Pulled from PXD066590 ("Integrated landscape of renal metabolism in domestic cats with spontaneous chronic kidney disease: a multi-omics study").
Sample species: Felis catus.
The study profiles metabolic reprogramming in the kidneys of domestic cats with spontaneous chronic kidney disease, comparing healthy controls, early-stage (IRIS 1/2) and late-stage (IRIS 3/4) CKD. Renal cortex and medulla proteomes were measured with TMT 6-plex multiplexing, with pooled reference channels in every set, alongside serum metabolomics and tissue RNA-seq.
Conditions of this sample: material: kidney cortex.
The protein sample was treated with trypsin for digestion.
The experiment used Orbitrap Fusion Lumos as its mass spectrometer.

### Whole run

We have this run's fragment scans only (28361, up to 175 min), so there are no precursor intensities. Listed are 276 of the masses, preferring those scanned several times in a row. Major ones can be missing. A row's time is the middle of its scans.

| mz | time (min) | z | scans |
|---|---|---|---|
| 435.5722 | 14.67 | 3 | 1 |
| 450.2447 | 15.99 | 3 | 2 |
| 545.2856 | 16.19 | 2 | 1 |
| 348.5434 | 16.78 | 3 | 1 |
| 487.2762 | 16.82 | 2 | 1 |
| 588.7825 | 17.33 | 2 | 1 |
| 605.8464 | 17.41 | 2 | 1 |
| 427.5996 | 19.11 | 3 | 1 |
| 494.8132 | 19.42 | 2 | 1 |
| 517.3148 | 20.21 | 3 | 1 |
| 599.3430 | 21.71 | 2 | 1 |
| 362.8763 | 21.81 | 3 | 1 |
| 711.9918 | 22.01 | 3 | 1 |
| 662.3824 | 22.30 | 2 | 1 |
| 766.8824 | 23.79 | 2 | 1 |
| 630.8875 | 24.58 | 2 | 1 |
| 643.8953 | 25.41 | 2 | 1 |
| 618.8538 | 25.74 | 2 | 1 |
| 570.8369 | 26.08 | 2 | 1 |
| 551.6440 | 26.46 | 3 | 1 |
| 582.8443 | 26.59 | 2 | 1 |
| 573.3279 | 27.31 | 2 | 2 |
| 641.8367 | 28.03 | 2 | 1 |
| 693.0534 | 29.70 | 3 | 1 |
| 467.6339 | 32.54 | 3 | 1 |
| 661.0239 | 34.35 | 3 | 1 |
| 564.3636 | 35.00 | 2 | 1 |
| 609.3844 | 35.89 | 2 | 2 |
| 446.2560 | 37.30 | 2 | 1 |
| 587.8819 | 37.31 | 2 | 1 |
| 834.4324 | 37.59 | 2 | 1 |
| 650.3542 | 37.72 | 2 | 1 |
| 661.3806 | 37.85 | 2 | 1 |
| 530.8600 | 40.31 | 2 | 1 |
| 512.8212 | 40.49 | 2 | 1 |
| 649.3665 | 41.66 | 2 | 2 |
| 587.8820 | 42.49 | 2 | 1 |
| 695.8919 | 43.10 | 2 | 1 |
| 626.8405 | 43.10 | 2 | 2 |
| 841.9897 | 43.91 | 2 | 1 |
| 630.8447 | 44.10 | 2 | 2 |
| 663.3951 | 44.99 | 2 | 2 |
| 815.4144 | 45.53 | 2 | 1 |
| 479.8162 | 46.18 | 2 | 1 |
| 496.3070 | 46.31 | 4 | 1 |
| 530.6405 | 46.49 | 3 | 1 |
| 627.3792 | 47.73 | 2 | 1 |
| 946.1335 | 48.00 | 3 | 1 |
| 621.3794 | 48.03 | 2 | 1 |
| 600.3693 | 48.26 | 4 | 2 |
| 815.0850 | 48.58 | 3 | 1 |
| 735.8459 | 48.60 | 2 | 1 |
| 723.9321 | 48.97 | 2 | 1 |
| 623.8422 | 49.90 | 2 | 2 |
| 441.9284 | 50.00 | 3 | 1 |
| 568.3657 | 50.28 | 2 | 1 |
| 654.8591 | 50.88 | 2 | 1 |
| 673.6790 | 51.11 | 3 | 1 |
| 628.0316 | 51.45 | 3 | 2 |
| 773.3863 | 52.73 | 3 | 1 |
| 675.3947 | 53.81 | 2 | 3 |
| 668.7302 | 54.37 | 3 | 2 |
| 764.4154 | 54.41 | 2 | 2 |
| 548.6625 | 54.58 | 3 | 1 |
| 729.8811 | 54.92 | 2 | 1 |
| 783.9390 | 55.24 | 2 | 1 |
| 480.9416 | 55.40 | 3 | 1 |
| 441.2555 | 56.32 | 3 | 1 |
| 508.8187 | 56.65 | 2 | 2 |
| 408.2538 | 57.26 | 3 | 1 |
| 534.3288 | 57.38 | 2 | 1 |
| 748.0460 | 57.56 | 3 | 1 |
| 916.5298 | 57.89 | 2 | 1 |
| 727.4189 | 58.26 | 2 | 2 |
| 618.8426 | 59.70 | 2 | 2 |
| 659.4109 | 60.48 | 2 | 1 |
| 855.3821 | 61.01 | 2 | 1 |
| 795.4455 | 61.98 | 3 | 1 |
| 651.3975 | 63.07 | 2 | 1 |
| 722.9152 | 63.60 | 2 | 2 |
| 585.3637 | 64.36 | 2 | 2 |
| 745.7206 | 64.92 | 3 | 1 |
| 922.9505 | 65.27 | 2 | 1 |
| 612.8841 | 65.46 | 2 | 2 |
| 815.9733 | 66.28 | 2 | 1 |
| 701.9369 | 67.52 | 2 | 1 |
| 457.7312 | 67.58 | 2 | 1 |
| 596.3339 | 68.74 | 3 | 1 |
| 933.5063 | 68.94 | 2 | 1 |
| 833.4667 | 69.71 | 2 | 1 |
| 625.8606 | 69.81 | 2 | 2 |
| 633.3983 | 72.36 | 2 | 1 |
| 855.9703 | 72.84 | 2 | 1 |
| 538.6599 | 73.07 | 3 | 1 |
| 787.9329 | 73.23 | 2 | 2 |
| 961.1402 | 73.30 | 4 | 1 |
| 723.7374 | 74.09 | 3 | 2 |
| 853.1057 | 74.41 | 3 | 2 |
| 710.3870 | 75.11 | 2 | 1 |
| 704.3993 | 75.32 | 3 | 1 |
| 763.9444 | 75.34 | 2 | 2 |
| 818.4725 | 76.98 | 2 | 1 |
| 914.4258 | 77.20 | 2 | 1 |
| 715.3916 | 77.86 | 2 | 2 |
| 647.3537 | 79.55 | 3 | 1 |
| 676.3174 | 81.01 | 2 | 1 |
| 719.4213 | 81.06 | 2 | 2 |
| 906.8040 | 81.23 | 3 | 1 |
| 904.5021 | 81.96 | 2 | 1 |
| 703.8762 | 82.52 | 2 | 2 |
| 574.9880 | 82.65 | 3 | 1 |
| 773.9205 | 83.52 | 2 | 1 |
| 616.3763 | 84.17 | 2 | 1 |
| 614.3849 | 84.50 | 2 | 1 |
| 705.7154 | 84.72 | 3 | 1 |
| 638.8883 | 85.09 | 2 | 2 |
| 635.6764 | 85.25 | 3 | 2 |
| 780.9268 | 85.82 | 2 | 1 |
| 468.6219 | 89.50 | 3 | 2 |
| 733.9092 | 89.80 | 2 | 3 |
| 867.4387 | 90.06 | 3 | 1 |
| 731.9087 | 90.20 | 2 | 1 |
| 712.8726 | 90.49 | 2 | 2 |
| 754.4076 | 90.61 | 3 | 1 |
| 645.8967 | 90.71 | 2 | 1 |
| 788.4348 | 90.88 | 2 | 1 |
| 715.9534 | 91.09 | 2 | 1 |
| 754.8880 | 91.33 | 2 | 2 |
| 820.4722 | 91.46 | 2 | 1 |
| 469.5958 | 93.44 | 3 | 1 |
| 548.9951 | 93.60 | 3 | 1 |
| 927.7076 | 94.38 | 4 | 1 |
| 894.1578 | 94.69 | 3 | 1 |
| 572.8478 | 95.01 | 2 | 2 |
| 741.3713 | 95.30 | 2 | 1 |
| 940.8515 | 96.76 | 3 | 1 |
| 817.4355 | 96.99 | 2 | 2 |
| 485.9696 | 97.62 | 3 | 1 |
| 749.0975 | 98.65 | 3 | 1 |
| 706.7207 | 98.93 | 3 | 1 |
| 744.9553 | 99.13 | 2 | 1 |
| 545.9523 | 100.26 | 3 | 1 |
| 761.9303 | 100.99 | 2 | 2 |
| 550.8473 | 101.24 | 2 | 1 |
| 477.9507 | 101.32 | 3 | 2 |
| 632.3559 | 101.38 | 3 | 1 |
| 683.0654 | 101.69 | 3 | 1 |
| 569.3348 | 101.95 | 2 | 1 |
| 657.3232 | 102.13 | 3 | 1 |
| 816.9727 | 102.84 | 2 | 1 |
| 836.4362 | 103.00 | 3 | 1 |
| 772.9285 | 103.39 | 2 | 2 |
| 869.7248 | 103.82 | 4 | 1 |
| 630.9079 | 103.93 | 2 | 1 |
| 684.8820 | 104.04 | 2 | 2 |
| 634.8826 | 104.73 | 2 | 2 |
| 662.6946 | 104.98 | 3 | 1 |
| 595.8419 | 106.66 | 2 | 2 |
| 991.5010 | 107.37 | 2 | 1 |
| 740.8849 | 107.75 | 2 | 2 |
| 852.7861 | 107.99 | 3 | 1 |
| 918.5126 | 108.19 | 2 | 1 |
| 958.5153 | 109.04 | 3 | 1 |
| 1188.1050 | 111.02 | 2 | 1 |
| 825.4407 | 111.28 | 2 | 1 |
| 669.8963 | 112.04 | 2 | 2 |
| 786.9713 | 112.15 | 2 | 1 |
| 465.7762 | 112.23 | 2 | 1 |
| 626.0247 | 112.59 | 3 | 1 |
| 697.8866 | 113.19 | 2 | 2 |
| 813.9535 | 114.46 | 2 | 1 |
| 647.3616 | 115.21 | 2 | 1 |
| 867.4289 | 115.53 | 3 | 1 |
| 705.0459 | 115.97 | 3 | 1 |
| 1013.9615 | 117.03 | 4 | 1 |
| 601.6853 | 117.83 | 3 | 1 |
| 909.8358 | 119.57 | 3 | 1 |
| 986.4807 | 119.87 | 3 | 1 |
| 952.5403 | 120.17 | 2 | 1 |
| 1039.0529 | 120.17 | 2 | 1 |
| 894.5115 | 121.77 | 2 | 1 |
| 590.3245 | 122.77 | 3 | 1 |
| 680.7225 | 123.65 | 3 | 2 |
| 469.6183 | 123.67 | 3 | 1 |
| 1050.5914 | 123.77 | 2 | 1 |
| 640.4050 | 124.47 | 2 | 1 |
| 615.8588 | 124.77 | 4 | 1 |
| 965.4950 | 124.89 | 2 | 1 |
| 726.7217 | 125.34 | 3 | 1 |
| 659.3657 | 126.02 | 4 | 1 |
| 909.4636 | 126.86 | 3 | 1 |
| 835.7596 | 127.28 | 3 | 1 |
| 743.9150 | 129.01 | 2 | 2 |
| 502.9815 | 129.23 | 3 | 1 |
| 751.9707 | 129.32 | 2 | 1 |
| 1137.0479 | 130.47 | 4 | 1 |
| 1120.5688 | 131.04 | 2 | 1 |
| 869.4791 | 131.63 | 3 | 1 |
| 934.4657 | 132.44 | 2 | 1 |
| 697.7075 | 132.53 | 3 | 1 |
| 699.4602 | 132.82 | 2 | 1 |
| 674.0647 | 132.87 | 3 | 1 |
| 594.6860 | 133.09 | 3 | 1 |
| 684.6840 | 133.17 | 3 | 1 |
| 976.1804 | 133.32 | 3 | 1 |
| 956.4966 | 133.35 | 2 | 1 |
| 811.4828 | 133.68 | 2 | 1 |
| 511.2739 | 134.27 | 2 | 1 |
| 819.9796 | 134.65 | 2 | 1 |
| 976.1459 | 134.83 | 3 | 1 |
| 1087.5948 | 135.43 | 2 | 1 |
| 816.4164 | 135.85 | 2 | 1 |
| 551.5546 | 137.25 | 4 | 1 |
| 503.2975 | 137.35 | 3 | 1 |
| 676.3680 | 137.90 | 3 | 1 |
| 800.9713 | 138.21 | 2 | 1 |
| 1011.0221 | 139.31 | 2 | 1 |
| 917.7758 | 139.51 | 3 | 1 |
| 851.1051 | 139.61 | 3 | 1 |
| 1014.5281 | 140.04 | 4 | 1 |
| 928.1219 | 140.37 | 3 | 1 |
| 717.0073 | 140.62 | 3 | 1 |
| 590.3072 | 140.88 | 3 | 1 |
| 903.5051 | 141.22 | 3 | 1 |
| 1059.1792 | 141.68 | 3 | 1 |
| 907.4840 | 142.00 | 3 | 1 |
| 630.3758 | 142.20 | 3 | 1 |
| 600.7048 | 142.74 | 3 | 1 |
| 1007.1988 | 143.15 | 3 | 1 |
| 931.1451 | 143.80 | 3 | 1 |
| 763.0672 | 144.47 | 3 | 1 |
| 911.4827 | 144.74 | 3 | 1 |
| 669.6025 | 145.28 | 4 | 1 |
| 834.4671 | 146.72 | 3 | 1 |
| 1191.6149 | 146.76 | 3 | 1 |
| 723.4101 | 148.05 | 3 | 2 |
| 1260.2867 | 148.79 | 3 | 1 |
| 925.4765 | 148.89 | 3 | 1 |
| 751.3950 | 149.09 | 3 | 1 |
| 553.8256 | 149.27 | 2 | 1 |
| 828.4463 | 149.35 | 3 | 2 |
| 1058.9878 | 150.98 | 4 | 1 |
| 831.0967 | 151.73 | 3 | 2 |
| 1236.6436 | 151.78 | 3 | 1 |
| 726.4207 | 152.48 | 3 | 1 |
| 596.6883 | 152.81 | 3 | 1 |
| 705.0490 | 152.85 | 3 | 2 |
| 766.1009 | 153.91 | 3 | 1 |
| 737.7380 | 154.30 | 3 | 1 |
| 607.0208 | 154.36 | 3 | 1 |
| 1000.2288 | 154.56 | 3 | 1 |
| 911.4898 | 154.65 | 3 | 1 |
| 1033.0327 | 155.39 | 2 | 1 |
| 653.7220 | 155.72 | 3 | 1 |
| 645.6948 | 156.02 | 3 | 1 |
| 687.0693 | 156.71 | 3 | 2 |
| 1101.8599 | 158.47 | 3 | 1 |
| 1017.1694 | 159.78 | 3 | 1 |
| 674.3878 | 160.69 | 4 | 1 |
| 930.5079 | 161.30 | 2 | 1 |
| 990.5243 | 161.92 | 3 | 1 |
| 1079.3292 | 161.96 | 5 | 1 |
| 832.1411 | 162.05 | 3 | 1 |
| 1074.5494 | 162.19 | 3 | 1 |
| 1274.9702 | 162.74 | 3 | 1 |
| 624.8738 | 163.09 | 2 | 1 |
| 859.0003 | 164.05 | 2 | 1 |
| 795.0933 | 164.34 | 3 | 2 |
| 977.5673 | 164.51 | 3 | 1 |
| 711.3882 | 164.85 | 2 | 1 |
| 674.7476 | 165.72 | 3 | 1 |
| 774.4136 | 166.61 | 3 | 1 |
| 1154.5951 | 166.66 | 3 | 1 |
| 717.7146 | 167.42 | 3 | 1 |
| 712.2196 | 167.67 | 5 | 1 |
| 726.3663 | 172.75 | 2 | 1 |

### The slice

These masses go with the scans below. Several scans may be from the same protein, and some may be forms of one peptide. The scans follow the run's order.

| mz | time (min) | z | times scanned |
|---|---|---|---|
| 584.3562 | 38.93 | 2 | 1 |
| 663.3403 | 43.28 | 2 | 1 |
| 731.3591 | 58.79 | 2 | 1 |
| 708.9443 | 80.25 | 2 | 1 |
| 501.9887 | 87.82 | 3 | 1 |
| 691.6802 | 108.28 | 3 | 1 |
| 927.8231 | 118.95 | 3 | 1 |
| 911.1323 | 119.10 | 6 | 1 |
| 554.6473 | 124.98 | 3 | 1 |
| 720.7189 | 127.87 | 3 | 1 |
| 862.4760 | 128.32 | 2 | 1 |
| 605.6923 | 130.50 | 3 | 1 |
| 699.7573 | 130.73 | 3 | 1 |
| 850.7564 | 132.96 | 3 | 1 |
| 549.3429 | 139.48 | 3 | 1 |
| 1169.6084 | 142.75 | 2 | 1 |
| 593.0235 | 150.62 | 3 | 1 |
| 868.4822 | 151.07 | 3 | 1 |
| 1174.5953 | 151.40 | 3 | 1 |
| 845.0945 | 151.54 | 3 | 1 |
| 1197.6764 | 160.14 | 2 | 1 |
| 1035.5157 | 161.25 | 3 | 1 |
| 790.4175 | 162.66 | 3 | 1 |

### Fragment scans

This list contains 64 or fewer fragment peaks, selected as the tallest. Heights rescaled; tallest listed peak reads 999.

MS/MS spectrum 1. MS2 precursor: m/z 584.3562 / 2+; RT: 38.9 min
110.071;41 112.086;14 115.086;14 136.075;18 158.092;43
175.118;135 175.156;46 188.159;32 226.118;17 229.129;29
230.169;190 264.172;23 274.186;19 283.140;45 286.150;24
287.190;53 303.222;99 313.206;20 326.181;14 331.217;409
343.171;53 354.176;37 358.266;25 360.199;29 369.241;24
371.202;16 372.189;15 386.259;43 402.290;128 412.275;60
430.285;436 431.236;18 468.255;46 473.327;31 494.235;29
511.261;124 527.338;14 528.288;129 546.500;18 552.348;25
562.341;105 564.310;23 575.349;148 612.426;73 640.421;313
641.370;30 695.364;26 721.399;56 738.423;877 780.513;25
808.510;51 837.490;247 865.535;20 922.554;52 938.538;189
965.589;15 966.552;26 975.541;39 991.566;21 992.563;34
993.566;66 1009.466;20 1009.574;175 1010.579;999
What each peak is:
mz,ion
112.09,immonium R-NH3
158.09,y1-NH3
175.12,y1
226.12,PAG internal
229.13,y2-NH3
230.17,cleaved tag
283.14,PAGG internal
286.15,y3-NH3
303.22,a1
331.22,b1
343.17,y4-NH3
354.18,PAGGA internal
360.20,y4
402.29,a2
412.28,b2-H2O
430.29,b2
431.24,y5
511.26,y6-NH3
527.34,b3
528.29,y6
575.35,prec-H2O^2
612.43,a4
640.42,b4
641.37,y7
721.40,y8-NH3
738.42,y8
780.51,a6
808.51,b6
837.49,y9
865.54,b7
922.55,b8
Proposed sequence: (+229.16)-TVPLPAGGAR (confidence 99%)
Source protein: phosphoenolpyruvate carboxykinase (GTP) (PCK2, A0ABI7ZXR9)

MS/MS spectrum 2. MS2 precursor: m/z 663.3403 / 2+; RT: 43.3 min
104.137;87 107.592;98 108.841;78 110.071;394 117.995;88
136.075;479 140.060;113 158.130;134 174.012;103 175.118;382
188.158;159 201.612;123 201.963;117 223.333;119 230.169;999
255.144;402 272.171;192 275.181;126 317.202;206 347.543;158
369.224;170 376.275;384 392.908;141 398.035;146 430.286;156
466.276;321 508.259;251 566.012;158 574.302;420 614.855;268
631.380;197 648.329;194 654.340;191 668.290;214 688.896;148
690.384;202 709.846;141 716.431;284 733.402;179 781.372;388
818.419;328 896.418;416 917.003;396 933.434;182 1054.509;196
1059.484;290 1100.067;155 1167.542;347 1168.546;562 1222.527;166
What each peak is:
mz,ion
136.08,immonium Y
175.12,y1
230.17,cleaved tag
255.14,y2-NH3
272.17,y2
508.26,b2
654.34,prec-H2O^2
668.29,b3
781.37,b4
818.42,y7
933.43,y8
1054.51,b7
Proposed sequence: (+229.16)-YDC(+57.02)IVSSPR (confidence 99%)
Source protein: procollagen-lysine 5-dioxygenase (PLOD3, A0ABI7W8X2)
Likely co-fragmented peptide: (+229.16)-STAYEDYYYHPPPR, 3+, precursor 663.32. Ions: y3 369.22, y4 466.28, b6 896.42, b7 1059.48, b8 1222.53

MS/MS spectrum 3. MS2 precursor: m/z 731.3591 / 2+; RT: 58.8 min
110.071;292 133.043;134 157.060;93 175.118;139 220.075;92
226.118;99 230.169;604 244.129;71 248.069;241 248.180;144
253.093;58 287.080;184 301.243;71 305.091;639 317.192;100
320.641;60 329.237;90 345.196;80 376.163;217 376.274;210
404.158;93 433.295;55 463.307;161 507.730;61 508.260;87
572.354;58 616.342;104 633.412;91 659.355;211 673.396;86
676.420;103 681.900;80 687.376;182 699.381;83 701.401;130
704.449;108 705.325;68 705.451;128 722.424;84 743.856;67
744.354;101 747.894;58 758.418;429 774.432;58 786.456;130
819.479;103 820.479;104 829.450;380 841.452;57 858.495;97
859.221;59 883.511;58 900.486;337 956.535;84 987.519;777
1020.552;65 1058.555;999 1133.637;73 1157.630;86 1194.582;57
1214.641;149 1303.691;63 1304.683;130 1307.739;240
What each peak is:
mz,ion
133.04,a1
175.12,y1
220.08,a2
226.12,SGV-H2O internal
244.13,SGV internal
248.07,b2
287.08,b3-H2O
305.09,b3
317.19,y3
376.16,a4
404.16,b4
616.34,y6
687.38,y7
758.42,y8
829.45,y9
900.49,y10
987.52,y11
1058.56,y12
1157.63,y13
1214.64,y14
Proposed sequence: C(+57.02)SGVASAAAAAVEAAR (confidence 99%)
Source protein: Nicotinate-nucleotide pyrophosphorylase [carboxylating] (QPRT, A0ABI8AAB2)

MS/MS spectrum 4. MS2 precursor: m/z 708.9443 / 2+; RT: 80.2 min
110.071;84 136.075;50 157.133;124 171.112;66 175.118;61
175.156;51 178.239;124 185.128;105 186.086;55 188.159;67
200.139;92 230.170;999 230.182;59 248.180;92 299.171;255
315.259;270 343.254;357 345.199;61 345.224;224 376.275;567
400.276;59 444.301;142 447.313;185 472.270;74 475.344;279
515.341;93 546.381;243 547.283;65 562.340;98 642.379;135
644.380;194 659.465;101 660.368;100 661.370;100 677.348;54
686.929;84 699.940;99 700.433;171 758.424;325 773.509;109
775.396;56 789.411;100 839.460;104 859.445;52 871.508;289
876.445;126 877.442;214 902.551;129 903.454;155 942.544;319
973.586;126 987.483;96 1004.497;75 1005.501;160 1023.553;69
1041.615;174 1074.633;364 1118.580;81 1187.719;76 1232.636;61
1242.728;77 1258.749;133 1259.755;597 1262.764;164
What each peak is:
mz,ion
157.13,LA-CO internal
171.11,AV internal
185.13,LA internal
230.17,cleaved tag
299.17,NLA internal
315.26,a1
343.25,b1
376.28,y1
444.30,b2
475.34,y2
515.34,b3
546.38,y3
644.38,b4
659.47,y4
699.94,prec-H2O^2
700.43,prec-NH3^2
758.42,b5
773.51,y5
871.51,b6
902.55,y6
942.54,b7
973.59,y7
1041.62,b8
1074.63,y8
Proposed sequence: (+229.16)-ITAENLAVK(+229.16) (confidence 99%)
Source protein: Acetyl-CoA acyltransferase 2 (ACAA2, A0ABI7Y556)

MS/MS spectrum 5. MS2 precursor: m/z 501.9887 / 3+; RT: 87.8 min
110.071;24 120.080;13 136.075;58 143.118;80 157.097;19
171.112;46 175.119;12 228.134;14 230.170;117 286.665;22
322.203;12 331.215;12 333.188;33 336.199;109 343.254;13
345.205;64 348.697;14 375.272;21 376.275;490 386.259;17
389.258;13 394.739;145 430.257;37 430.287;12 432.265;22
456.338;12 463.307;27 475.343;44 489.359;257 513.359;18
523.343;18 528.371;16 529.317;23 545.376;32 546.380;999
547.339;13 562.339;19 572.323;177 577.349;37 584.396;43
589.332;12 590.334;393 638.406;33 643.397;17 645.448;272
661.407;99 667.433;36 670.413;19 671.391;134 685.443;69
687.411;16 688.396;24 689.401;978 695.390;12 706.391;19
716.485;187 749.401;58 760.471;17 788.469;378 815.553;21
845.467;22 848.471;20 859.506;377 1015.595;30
What each peak is:
mz,ion
143.12,VA-CO internal
157.10,VG internal
171.11,VA internal
228.13,AVG internal
230.17,cleaved tag
331.22,b1
376.28,y1
432.27,b2
489.36,y2
528.37,y3-H2O
546.38,y3
562.34,a4
572.32,b4-H2O
590.33,b4
645.45,y4
661.41,a5
671.39,b5-H2O
689.40,b5
716.49,y5
760.47,a6
788.47,b6
815.55,y6
859.51,b7
1015.60,b9
Proposed sequence: (+229.16)-TTASVVAVGLK(+229.16) (confidence 99%)
Source protein: enoyl-CoA hydratase (HADHA, A0ABI7XMS2)

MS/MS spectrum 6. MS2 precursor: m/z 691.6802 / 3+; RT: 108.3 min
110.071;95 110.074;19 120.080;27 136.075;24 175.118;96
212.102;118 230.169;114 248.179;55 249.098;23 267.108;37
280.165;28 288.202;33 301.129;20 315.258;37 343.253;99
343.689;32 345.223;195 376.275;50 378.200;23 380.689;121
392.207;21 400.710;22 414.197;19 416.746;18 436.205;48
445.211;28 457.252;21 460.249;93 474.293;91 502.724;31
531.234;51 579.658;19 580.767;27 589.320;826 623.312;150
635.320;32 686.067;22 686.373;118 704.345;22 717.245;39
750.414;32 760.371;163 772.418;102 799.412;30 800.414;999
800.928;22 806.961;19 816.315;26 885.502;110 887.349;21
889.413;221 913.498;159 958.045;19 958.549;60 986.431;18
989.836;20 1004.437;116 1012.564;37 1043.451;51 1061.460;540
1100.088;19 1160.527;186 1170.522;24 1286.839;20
What each peak is:
mz,ion
110.07,immonium H
136.08,immonium Y
175.12,y1
212.10,PN internal
230.17,cleaved tag
249.10,EH-H2O internal
267.11,EH internal
301.13,HY internal
315.26,a1
343.25,b1
345.22,y3
380.69,y6^2
436.21,y7-H2O^2
445.21,y7^2
460.25,y4
474.29,b2
502.72,y8^2
531.23,y9^2
580.77,y10^2
589.32,b3
623.31,y5
686.37,b4
760.37,y6
772.42,a5
800.41,b5
885.50,a6
889.41,y7
913.50,b6
986.43,y8-H2O
1004.44,y8
1012.56,b7
1043.45,y9-H2O
1061.46,y9
1160.53,y10
Proposed sequence: (+229.16)-IMDPNIVGN(+0.98)EHYDVAR (confidence 90%)
Source protein: ATP synthase subunit beta (ATP5F1B, A0ABI7XJT4)

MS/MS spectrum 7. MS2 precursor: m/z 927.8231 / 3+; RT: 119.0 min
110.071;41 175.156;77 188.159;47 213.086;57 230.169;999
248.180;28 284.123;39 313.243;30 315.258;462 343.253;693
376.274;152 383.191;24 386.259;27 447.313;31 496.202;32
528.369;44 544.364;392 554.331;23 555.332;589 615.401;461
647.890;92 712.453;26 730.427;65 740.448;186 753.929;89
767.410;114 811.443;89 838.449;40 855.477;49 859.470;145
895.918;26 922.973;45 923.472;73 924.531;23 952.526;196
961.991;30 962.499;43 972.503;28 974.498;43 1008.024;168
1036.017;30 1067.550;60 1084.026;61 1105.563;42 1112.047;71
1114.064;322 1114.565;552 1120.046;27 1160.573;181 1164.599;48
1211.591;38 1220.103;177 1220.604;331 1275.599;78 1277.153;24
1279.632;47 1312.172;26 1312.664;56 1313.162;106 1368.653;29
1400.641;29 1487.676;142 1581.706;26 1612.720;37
What each peak is:
mz,ion
213.09,PD internal
230.17,cleaved tag
284.12,PDA internal
315.26,a1
343.25,b1
376.27,y1
383.19,PDAV internal
447.31,y2
496.20,PDPDA internal
528.37,AVK(+229.16) internal
544.36,y3
555.33,b3
615.40,y4
647.89,b8^2
730.43,y5
740.45,PDAVK(+229.16) internal
753.93,b10^2
767.41,b5
811.44,b11^2
838.45,b6
859.47,y6
922.97,y12^2
923.47,y12^2 iso1
961.99,b13^2
962.50,b13^2 iso1
972.50,y13^2
974.50,y7
1008.02,y14^2
1084.03,b15^2
1114.06,y16^2
1114.57,y16^2 iso1
1160.57,y8
1211.59,y18-NH3^2
1220.10,y18^2
1220.60,y18^2 iso1
1275.60,y9
1487.68,y11
Proposed sequence: (+229.16)-IPDPDAVK(+229.16)PDDWDEDAPAK(+229.16) (confidence 99%)
Source protein: Calnexin (CANX, A0ABI7ZKC6)

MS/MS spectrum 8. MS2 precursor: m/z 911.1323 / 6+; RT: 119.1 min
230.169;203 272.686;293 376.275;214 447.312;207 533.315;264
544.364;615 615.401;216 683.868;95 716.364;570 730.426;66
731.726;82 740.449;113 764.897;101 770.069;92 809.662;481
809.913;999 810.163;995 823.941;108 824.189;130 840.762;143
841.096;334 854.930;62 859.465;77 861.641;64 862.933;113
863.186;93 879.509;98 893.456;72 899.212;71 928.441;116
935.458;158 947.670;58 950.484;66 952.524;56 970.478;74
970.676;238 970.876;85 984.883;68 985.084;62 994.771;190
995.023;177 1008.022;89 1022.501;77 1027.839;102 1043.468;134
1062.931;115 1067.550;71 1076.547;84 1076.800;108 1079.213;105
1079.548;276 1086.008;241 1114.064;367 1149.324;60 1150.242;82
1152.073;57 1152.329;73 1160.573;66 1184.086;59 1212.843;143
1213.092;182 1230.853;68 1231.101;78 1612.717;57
Compared with scan 7, the neutral mass is about 2680.30 Da heavier. Recurring here: scan 7's y2, y3, y4, y5, y6, y8, y14^2 and y16^2.
What each peak is:
mz,ion
230.17,cleaved tag
272.69,y3^2
376.28,y1
447.31,y2
544.36,y3
615.40,y4
716.36,b4
730.43,y5
740.45,ERPK(+229.16) internal
764.90,b9^2
859.47,y6
928.44,b6
935.46,b12^2
1008.02,y14^2
1043.47,b7
1079.21,b21^3
1079.55,b21^3 iso1
1086.01,b14^2
1114.06,y16^2
1160.57,y8
Proposed sequence: (+229.16)-EIEDPDDQK(+229.16)PEDWDERPK(+229.16)IPDPDAVK(+229.16)PDDWDEDAPAK(+229.16) (confidence 90%)
Source protein: Calnexin (CANX, A0ABI7ZKC6)

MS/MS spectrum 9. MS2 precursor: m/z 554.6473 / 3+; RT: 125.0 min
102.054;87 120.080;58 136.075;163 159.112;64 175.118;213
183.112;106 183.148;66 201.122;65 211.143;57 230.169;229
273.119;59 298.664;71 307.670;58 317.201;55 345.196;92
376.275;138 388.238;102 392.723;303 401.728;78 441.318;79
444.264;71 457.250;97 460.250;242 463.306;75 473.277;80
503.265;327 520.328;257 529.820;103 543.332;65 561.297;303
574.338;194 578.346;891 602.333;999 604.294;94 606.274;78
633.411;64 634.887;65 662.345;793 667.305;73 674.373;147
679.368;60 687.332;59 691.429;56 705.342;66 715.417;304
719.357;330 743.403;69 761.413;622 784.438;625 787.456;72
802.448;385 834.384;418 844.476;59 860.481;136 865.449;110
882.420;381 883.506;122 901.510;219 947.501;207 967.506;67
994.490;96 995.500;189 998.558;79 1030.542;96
What each peak is:
mz,ion
175.12,y1
183.11,IS-H2O internal
201.12,IS internal
230.17,cleaved tag
273.12,y2-NH3
317.20,a1
345.20,b1
460.25,y4
503.27,b3
561.30,y5
574.34,a4
602.33,b4
662.35,y6
715.42,b5
743.40,y7-H2O
761.41,y7
784.44,b6-H2O
802.45,b6
860.48,y8
883.51,b7-H2O
901.51,b7
Proposed sequence: (+229.16)-DTGVISVVTTGLDR (confidence 99%)
Source protein: Cadherin-1 (CDH1, A0ABI7W4I5)
Likely co-fragmented peptide: (+229.16)-AIEMLGGELGSK(+229.16), 3+, precursor 554.99. Ions: y1 376.28, y2 463.31, y3 520.33, b3 543.33, y4 633.41, b4 674.37, b5 787.46, b6 844.48, b8 1030.54

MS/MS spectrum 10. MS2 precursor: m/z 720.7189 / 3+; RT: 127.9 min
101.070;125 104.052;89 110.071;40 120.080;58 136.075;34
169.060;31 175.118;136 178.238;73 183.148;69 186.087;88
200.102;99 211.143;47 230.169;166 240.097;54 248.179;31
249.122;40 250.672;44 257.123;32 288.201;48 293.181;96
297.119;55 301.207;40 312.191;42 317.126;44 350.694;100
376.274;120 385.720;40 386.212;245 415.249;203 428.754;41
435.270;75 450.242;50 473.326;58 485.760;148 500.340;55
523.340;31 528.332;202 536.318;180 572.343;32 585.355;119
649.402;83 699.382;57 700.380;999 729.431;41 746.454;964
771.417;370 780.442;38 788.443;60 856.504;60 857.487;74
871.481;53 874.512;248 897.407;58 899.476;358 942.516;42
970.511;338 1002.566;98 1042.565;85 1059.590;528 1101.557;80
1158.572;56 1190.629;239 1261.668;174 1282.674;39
What each peak is:
mz,ion
101.07,immonium Q
104.05,immonium M
120.08,immonium F
175.12,y1
183.15,PI-CO internal
186.09,GQ internal
200.10,AQ internal
211.14,PI internal
230.17,cleaved tag
249.12,TF internal
257.12,QQ internal
288.20,y2
301.21,b1
312.19,PIT internal
317.13,MGQ internal
415.25,b2
428.75,y7-H2O^2
435.27,y3
500.34,a3
528.33,b3
536.32,y4
572.34,PITFL internal
585.36,b4
649.40,y5
700.38,b5
729.43,y6-NH3
746.45,y6
771.42,b6
856.50,y7-H2O
857.49,y7-NH3
871.48,a7
874.51,y7
899.48,b7
942.52,a8
970.51,b8
1002.57,y8
1042.57,y9-NH3
1059.59,y9
1101.56,b9
1158.57,b10
1190.63,y10
1261.67,y11
Proposed sequence: (+229.16)-ANIGDAQAMGQQPITFLR (confidence 99%)
Source protein: alanine transaminase (GPT2, A0ABI7W8L2)

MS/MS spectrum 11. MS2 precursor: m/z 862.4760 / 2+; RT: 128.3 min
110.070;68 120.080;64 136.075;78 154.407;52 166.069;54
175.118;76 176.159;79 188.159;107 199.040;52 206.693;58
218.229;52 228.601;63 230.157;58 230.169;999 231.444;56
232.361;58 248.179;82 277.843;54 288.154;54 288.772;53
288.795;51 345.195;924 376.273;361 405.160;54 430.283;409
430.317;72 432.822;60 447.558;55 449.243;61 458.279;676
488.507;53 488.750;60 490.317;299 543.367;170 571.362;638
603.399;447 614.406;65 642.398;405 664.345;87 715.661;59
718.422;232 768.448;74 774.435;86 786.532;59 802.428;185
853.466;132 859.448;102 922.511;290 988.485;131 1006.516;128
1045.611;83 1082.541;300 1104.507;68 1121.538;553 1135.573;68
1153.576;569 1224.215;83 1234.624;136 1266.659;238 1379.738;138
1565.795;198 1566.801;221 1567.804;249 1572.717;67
What each peak is:
mz,ion
120.08,immonium F
230.17,cleaved tag
345.20,b1
376.27,y1
430.28,a2
458.28,b2
490.32,y2
543.37,a3
571.36,b3
603.40,y3
614.41,a4
642.40,b4
718.42,y4
774.44,a5
802.43,b5
853.47,prec-H2O^2
859.45,b6
922.51,y6
1006.52,b7
1082.54,y7
1121.54,b8
1135.57,y8-H2O
1153.58,y8
1234.62,b9
1266.66,y9
1379.74,y10
Proposed sequence: (+229.16)-DIIAC(+57.02)GFDINK(+229.16) (confidence 99%)
Source protein: Tryptophan--tRNA ligase, cytoplasmic (WARS1, A0ABI7XNA1)

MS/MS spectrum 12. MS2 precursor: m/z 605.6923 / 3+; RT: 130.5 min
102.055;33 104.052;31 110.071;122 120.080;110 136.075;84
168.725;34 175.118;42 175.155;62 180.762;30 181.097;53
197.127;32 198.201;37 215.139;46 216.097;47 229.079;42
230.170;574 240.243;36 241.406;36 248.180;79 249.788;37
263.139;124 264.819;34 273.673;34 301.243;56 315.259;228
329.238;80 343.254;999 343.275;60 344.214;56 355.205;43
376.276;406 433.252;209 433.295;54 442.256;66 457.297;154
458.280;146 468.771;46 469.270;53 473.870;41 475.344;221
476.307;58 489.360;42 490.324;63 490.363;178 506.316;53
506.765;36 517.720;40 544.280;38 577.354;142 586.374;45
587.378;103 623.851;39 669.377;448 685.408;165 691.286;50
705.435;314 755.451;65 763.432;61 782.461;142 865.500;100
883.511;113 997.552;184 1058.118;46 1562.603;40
What each peak is:
mz,ion
102.06,immonium E
230.17,cleaved tag
344.21,b1
376.28,y1
457.30,b2
475.34,y2
586.37,y3-H2O
669.38,b4
705.44,y4
782.46,b5
865.50,b6-H2O
883.51,b6
997.55,b7
Proposed sequence: (+229.16)-NLPDITNITEVK(+229.16) (confidence 99%)
Source protein: TP53RK binding protein (TPRKB, A0ABI7XEZ8)

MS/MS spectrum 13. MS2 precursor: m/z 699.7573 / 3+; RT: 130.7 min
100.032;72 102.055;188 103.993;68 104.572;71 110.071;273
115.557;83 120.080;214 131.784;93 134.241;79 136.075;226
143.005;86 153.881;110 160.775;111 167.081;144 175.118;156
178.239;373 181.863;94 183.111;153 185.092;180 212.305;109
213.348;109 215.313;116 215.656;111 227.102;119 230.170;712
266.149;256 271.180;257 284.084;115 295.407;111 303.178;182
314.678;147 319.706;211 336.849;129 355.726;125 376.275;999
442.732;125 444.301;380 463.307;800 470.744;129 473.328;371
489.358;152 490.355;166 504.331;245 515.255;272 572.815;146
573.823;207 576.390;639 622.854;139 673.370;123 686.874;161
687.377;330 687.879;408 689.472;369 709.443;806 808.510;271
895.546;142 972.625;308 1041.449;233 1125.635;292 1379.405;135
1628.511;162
What each peak is:
mz,ion
102.06,immonium E
230.17,cleaved tag
266.15,PPA internal
376.28,y1
444.30,b2
463.31,y2
576.39,y3
689.47,y4
709.44,b5
808.51,b6
895.55,b7
972.63,y7
1125.64,b9
Proposed sequence: (+229.16)-TLPPAVSTEPSVILSK(+229.16) (confidence 99%)
Source protein: Metadherin (MTDH, A0ABI7ZI33)

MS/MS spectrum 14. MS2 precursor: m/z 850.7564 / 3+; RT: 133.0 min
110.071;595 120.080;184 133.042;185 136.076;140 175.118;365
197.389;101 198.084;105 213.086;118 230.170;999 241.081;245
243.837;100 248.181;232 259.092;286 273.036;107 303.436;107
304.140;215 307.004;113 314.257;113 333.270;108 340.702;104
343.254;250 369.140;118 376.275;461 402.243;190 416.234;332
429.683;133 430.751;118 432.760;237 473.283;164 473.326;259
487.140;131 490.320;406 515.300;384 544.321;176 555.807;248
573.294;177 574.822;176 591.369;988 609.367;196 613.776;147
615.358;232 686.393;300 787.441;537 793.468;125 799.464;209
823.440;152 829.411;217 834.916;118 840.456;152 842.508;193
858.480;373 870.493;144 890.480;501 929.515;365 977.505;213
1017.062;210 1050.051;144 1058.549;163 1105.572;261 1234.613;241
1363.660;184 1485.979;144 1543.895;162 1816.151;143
What each peak is:
mz,ion
120.08,immonium F
175.12,y1
230.17,cleaved tag
241.08,EE-H2O internal
259.09,EE internal
343.25,b1
402.24,y4
473.28,y5
490.32,b2
544.32,y6
591.37,b3
615.36,y7
686.39,y8
787.44,y9
858.48,y10
890.48,b6
929.52,y11
977.51,b7
1058.55,y12
1105.57,b8
1234.61,b9
1363.66,b10
Proposed sequence: (+229.16)-LFTPSDSQEEEEAATAAAAGGLR (confidence 99%)
Source protein: RAB11 family interacting protein 5 (RAB11FIP5, A0ABI7XL84)

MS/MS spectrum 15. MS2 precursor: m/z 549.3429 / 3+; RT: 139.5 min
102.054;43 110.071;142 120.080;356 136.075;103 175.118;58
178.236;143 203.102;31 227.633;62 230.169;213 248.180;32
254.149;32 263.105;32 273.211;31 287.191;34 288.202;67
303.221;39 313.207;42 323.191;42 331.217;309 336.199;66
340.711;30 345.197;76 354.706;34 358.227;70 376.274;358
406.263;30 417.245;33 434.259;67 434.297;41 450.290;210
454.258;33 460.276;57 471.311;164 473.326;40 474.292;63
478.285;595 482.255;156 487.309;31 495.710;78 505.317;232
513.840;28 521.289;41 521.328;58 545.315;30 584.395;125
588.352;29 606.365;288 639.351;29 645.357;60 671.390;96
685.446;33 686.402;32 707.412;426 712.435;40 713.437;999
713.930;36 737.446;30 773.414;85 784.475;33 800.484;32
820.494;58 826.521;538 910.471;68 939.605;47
What each peak is:
mz,ion
102.05,immonium E
203.10,TT internal
230.17,cleaved tag
358.23,b1
376.27,y1
471.31,b2
487.31,y2-H2O
505.32,y2
584.40,b3
588.35,y8^2
606.37,y3
685.45,a4
707.41,y4
713.44,b4
820.49,y5
826.52,b5
939.61,b6
Proposed sequence: (+229.16)-QLLEIITTEK(+229.16) (confidence 99%)
Source protein: enoyl-CoA hydratase (HADHA, A0ABI7XMS2)

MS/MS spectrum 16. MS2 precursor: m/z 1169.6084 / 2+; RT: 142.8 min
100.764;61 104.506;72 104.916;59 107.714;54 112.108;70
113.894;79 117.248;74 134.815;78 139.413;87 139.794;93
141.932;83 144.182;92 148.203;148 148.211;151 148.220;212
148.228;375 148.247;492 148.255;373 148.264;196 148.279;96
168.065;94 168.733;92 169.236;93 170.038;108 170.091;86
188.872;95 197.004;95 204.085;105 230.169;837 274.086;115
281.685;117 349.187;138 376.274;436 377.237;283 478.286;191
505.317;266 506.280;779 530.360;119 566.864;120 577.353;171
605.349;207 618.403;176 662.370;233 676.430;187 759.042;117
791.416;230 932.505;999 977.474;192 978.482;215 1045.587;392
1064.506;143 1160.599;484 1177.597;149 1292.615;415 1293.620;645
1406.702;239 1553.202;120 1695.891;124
What each peak is:
mz,ion
230.17,cleaved tag
376.27,y1
377.24,b1
478.29,a2
505.32,y2
506.28,b2
577.35,a3
605.35,b3
618.40,y3
662.37,b4
791.42,b5
932.51,y6
977.47,b7
978.48,b7 iso1
1045.59,y7
1064.51,b8
1177.60,b9
1292.62,b10
1293.62,b10 iso1
Proposed sequence: (+229.16)-FEVGEGESLDLPC(+57.02)GLEK(+229.16) at M+1 (confidence 99%)
Source protein: peptidylprolyl isomerase (FKBP4, A0ABI7Z705)

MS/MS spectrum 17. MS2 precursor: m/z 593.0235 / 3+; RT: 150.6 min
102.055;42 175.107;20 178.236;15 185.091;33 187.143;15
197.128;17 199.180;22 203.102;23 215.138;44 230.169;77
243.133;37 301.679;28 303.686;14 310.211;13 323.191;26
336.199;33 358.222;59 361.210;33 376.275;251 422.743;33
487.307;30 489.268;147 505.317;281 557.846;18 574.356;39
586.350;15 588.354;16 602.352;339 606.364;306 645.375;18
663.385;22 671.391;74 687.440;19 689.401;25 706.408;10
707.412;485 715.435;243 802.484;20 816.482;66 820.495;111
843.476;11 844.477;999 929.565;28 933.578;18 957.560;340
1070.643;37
Compared with scan 15, the neutral mass is about 131.04 Da heavier. Recurring here: that scan's y1, y2, y3, y4, y5 and y8^2. Shifted by that mass: that scan's b1 to 489.27 (b2 here), b2 to 602.35 (b3 here), b3 to 715.44 (b4 here), b4 to 844.48 (b5 here), b5 to 957.56 (b6 here).
What each peak is:
mz,ion
102.06,immonium E
175.11,TT-CO internal
185.09,TT-H2O internal
187.14,IT-CO internal
197.13,IT-H2O internal
203.10,TT internal
215.14,IT internal
230.17,cleaved tag
243.13,LE internal
303.69,y3^2
361.21,b1
376.28,y1
487.31,y2-H2O
489.27,b2
505.32,y2
574.36,a3
588.35,y8^2
602.35,b3
606.36,y3
687.44,a4
689.40,y4-H2O
707.41,y4
715.44,b4
802.48,y5-H2O
816.48,a5
820.50,y5
844.48,b5
929.57,a6
933.58,y6
957.56,b6
1070.64,b7
Proposed sequence: (+229.16)-MQLLEIITTEK(+229.16) (confidence 99%)
Source protein: enoyl-CoA hydratase (HADHA, A0ABI7XMS2)

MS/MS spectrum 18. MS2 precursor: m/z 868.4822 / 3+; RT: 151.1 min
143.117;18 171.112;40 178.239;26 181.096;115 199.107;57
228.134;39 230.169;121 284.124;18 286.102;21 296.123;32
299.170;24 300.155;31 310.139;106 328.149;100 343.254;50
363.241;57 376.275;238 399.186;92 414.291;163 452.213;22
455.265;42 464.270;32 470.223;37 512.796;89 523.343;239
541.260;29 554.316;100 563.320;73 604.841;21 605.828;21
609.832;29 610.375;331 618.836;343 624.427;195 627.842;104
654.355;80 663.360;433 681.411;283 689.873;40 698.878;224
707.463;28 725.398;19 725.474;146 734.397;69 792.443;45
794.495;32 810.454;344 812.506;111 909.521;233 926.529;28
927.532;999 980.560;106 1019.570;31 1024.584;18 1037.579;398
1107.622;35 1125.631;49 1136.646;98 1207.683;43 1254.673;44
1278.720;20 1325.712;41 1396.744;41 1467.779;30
What each peak is:
mz,ion
230.17,cleaved tag
618.84,y12-H2O^2
627.84,y12^2
654.36,y13-H2O^2
663.36,y13^2
689.87,y14-H2O^2
698.88,y14^2
1254.67,y12
1325.71,y13
1396.74,y14
Proposed sequence: (+229.16)-DEPRGAAALPAATGSPGTRPRVAR (confidence 60%)
Source protein: MyoD family inhibitor (FOXP4, A0ABI7ZZP2), if the peptide is right

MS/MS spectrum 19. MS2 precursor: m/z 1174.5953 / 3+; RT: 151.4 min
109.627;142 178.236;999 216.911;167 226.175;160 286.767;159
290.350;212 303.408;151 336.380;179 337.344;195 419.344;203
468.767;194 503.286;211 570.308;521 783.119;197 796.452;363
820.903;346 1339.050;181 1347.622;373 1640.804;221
What each peak is:
mz,ion
503.29,b2
796.45,b5
820.90,y14^2
1347.62,y11
1640.80,y14
Proposed sequence: (+229.16)-LC(+57.02)PPVSGQAAMDIVVNPPVPGEESFELFHR (confidence 60%)
Source protein: alanine transaminase (GPT2, A0ABI7W8L2), if the peptide is right

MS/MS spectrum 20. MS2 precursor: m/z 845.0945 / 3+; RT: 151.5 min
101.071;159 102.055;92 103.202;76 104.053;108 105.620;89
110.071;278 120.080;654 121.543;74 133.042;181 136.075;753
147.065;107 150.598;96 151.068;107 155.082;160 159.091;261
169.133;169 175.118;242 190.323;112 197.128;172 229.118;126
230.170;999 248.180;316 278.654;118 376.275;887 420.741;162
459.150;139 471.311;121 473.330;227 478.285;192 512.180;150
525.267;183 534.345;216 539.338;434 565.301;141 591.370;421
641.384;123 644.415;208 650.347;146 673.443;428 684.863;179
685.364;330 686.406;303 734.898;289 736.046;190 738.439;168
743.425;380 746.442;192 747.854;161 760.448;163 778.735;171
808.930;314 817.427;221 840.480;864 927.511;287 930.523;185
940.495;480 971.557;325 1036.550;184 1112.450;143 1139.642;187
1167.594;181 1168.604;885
What each peak is:
mz,ion
104.05,immonium M
120.08,immonium F
136.08,immonium Y
155.08,PG internal
229.12,DL internal
230.17,cleaved tag
376.28,y1
420.74,y5^2
478.29,b2
539.34,y2
591.37,b3
686.41,y3
738.44,b4
743.43,y4
840.48,y5
927.51,y6
940.50,b6
1168.60,b8
Proposed sequence: (+229.16)-TFIFSDLDYM(+15.99)GASPGFYK(+229.16) (confidence 99%)
Source protein: Tryptophan--tRNA ligase, cytoplasmic (WARS1, A0ABI7XNA1)

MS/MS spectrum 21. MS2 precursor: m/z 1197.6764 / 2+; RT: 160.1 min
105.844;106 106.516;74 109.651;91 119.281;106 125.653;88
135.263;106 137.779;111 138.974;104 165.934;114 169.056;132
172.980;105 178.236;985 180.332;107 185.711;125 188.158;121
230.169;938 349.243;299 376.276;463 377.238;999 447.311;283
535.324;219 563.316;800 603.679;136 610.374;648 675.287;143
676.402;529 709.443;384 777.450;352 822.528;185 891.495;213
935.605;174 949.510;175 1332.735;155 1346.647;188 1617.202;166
What each peak is:
mz,ion
230.17,cleaved tag
349.24,a1
376.28,y1
377.24,b1
447.31,y2
535.32,a2
563.32,b2
610.37,y3
676.40,b3
709.44,y4
777.45,b4
822.53,y5
891.50,b5
935.61,y6
1346.65,b10
Proposed sequence: (+229.16)-FWITNGPDADILLVYAK(+229.16) (confidence 99%)
Source protein: Isovaleryl-CoA dehydrogenase, mitochondrial (IVD, A0ABI7Y7Z3)

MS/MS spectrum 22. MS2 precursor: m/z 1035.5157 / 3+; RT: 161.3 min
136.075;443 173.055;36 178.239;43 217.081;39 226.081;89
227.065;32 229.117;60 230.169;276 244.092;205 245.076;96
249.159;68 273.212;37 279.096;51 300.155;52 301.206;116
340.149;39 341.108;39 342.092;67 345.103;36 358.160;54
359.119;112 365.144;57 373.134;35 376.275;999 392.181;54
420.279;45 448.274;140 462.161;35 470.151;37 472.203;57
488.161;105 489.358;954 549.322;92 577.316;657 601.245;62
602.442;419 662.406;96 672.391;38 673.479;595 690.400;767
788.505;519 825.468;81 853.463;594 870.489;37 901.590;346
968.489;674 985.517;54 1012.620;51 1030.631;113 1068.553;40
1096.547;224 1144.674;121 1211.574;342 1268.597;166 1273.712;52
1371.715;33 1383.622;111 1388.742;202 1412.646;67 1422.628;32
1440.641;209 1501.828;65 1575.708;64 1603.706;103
What each peak is:
mz,ion
136.08,immonium Y
173.06,DG internal
217.08,DE-CO internal
227.07,DE-H2O internal
229.12,ID internal
230.17,cleaved tag
244.09,DQ internal
245.08,DE internal
273.21,a1
279.10,YD internal
300.16,LDA internal
301.21,b1
340.15,IDE-H2O internal
345.10,DGN(+0.98)G internal
358.16,IDE internal
359.12,DQD internal
373.13,ENE internal
376.28,y1
392.18,LYD internal
420.28,a2
448.27,b2
472.20,IDEN internal
488.16,DENE internal
489.36,y2
549.32,a3
577.32,b3
602.44,y3
662.41,a4
672.39,b4-H2O
673.48,y4
690.40,b4
788.51,y5
825.47,a5
853.46,b5
901.59,y6
968.49,b6
1012.62,y7-H2O
1030.63,y7
1068.55,a7
1096.55,b7
1144.67,y8
1211.57,b8
1268.60,b9
1273.71,y9
1371.72,y10-NH3
1383.62,b10
1388.74,y10
1412.65,a11
1422.63,b11-H2O
1440.64,b11
1501.83,y11
1575.71,a12
1603.71,b12
Proposed sequence: (+229.16)-AFELYDQDGN(+0.98)GYIDENELDALLK(+229.16) (confidence 99%)
Source protein: Calbindin (CALB1, A0ABI7YN78)

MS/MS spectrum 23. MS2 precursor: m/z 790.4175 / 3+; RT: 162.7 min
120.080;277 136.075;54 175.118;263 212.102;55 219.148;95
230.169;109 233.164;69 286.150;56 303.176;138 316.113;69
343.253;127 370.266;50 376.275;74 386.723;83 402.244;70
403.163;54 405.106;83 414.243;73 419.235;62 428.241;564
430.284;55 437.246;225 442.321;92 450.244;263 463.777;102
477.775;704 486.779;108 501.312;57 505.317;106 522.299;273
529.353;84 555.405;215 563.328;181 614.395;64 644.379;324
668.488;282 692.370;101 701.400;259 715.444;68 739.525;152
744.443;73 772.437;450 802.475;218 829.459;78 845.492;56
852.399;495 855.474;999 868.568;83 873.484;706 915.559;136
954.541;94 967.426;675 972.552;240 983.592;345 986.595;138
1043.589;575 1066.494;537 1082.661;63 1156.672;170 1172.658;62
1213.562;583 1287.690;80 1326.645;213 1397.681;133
What each peak is:
mz,ion
120.08,immonium F
175.12,y1
230.17,cleaved tag
286.15,y2-NH3
303.18,y2
343.25,b1
403.16,C(+57.02)EL internal
405.11,DC(+57.02)E internal
430.28,b2
450.24,y3
529.35,b3
563.33,y4
644.38,b4
692.37,y5
701.40,b5
744.44,a6
772.44,b6
845.49,a7
852.40,y6
855.47,b7-H2O
873.48,b7
954.54,b8-H2O
967.43,y7
972.55,b8
1043.59,b9
1066.49,y8
1156.67,b10
1213.56,y9
1326.65,y10
1397.68,y11
Proposed sequence: (+229.16)-LSVDGATVALFVDC(+57.02)ELFQR (confidence 99%)
Source protein: Thrombospondin-like N-terminal domain-containing protein (COL18A1, A0ABI7ZPG2)

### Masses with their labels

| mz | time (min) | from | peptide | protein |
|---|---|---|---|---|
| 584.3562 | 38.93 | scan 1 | (+229.16)-TVPLPAGGAR | PCK2 |
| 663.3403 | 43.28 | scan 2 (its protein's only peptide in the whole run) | (+229.16)-YDC(+57.02)IVSSPR | PLOD3 (rests on one peptide) |
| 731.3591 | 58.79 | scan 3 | C(+57.02)SGVASAAAAAVEAAR | QPRT |
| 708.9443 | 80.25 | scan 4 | (+229.16)-ITAENLAVK(+229.16) | ACAA2 |
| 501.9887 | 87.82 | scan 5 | (+229.16)-TTASVVAVGLK(+229.16) | HADHA |
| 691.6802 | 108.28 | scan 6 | (+229.16)-IMDPNIVGN(+0.98)EHYDVAR | ATP5F1B |
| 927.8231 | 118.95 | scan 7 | (+229.16)-IPDPDAVK(+229.16)PDDWDEDAPAK(+229.16) | CANX |
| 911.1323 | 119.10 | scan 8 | (+229.16)-EIEDPDDQK(+229.16)PEDWDERPK(+229.16)IPDPDAVK(+229.16)PDDWDEDAPAK(+229.16) | CANX |
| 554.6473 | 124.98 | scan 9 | (+229.16)-DTGVISVVTTGLDR | CDH1 |
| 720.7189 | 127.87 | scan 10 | (+229.16)-ANIGDAQAMGQQPITFLR | GPT2 |
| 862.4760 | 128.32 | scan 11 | (+229.16)-DIIAC(+57.02)GFDINK(+229.16) | WARS1 |
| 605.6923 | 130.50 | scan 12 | (+229.16)-NLPDITNITEVK(+229.16) | TPRKB |
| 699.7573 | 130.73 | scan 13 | (+229.16)-TLPPAVSTEPSVILSK(+229.16) | MTDH |
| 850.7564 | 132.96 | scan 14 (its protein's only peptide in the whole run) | (+229.16)-LFTPSDSQEEEEAATAAAAGGLR | RAB11FIP5 (rests on one peptide) |
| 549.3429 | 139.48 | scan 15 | (+229.16)-QLLEIITTEK(+229.16) | HADHA |
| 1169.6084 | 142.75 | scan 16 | (+229.16)-FEVGEGESLDLPC(+57.02)GLEK(+229.16) at M+1 | FKBP4 |
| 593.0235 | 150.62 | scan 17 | (+229.16)-MQLLEIITTEK(+229.16) | HADHA |
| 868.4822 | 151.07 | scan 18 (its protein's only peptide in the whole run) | (+229.16)-DEPRGAAALPAATGSPGTRPRVAR (uncertain) | FOXP4, if the peptide is right (rests on one peptide) |
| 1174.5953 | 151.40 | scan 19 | (+229.16)-LC(+57.02)PPVSGQAAMDIVVNPPVPGEESFELFHR (uncertain) | GPT2, if the peptide is right |
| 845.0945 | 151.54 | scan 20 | (+229.16)-TFIFSDLDYM(+15.99)GASPGFYK(+229.16) | WARS1 |
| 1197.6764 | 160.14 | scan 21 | (+229.16)-FWITNGPDADILLVYAK(+229.16) | IVD |
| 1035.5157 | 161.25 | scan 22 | (+229.16)-AFELYDQDGN(+0.98)GYIDENELDALLK(+229.16) | CALB1 |
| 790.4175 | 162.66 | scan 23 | (+229.16)-LSVDGATVALFVDC(+57.02)ELFQR | COL18A1 |

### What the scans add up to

- Scans 5, 15 and 17: 3 peptides of enoyl-CoA hydratase (HADHA, A0ABI7XMS2). These scans cover residues 506-516 and 521-531 of its 791 residues.
- Scans 7 and 8: 2 peptides of Calnexin (CANX, A0ABI7ZKC6). These scans cover residues 276-312 of its 553 residues.
- Scans 11 and 20: 2 peptides of Tryptophan--tRNA ligase, cytoplasmic (WARS1, A0ABI7XNA1). These scans cover residues 226-254 of its 476 residues.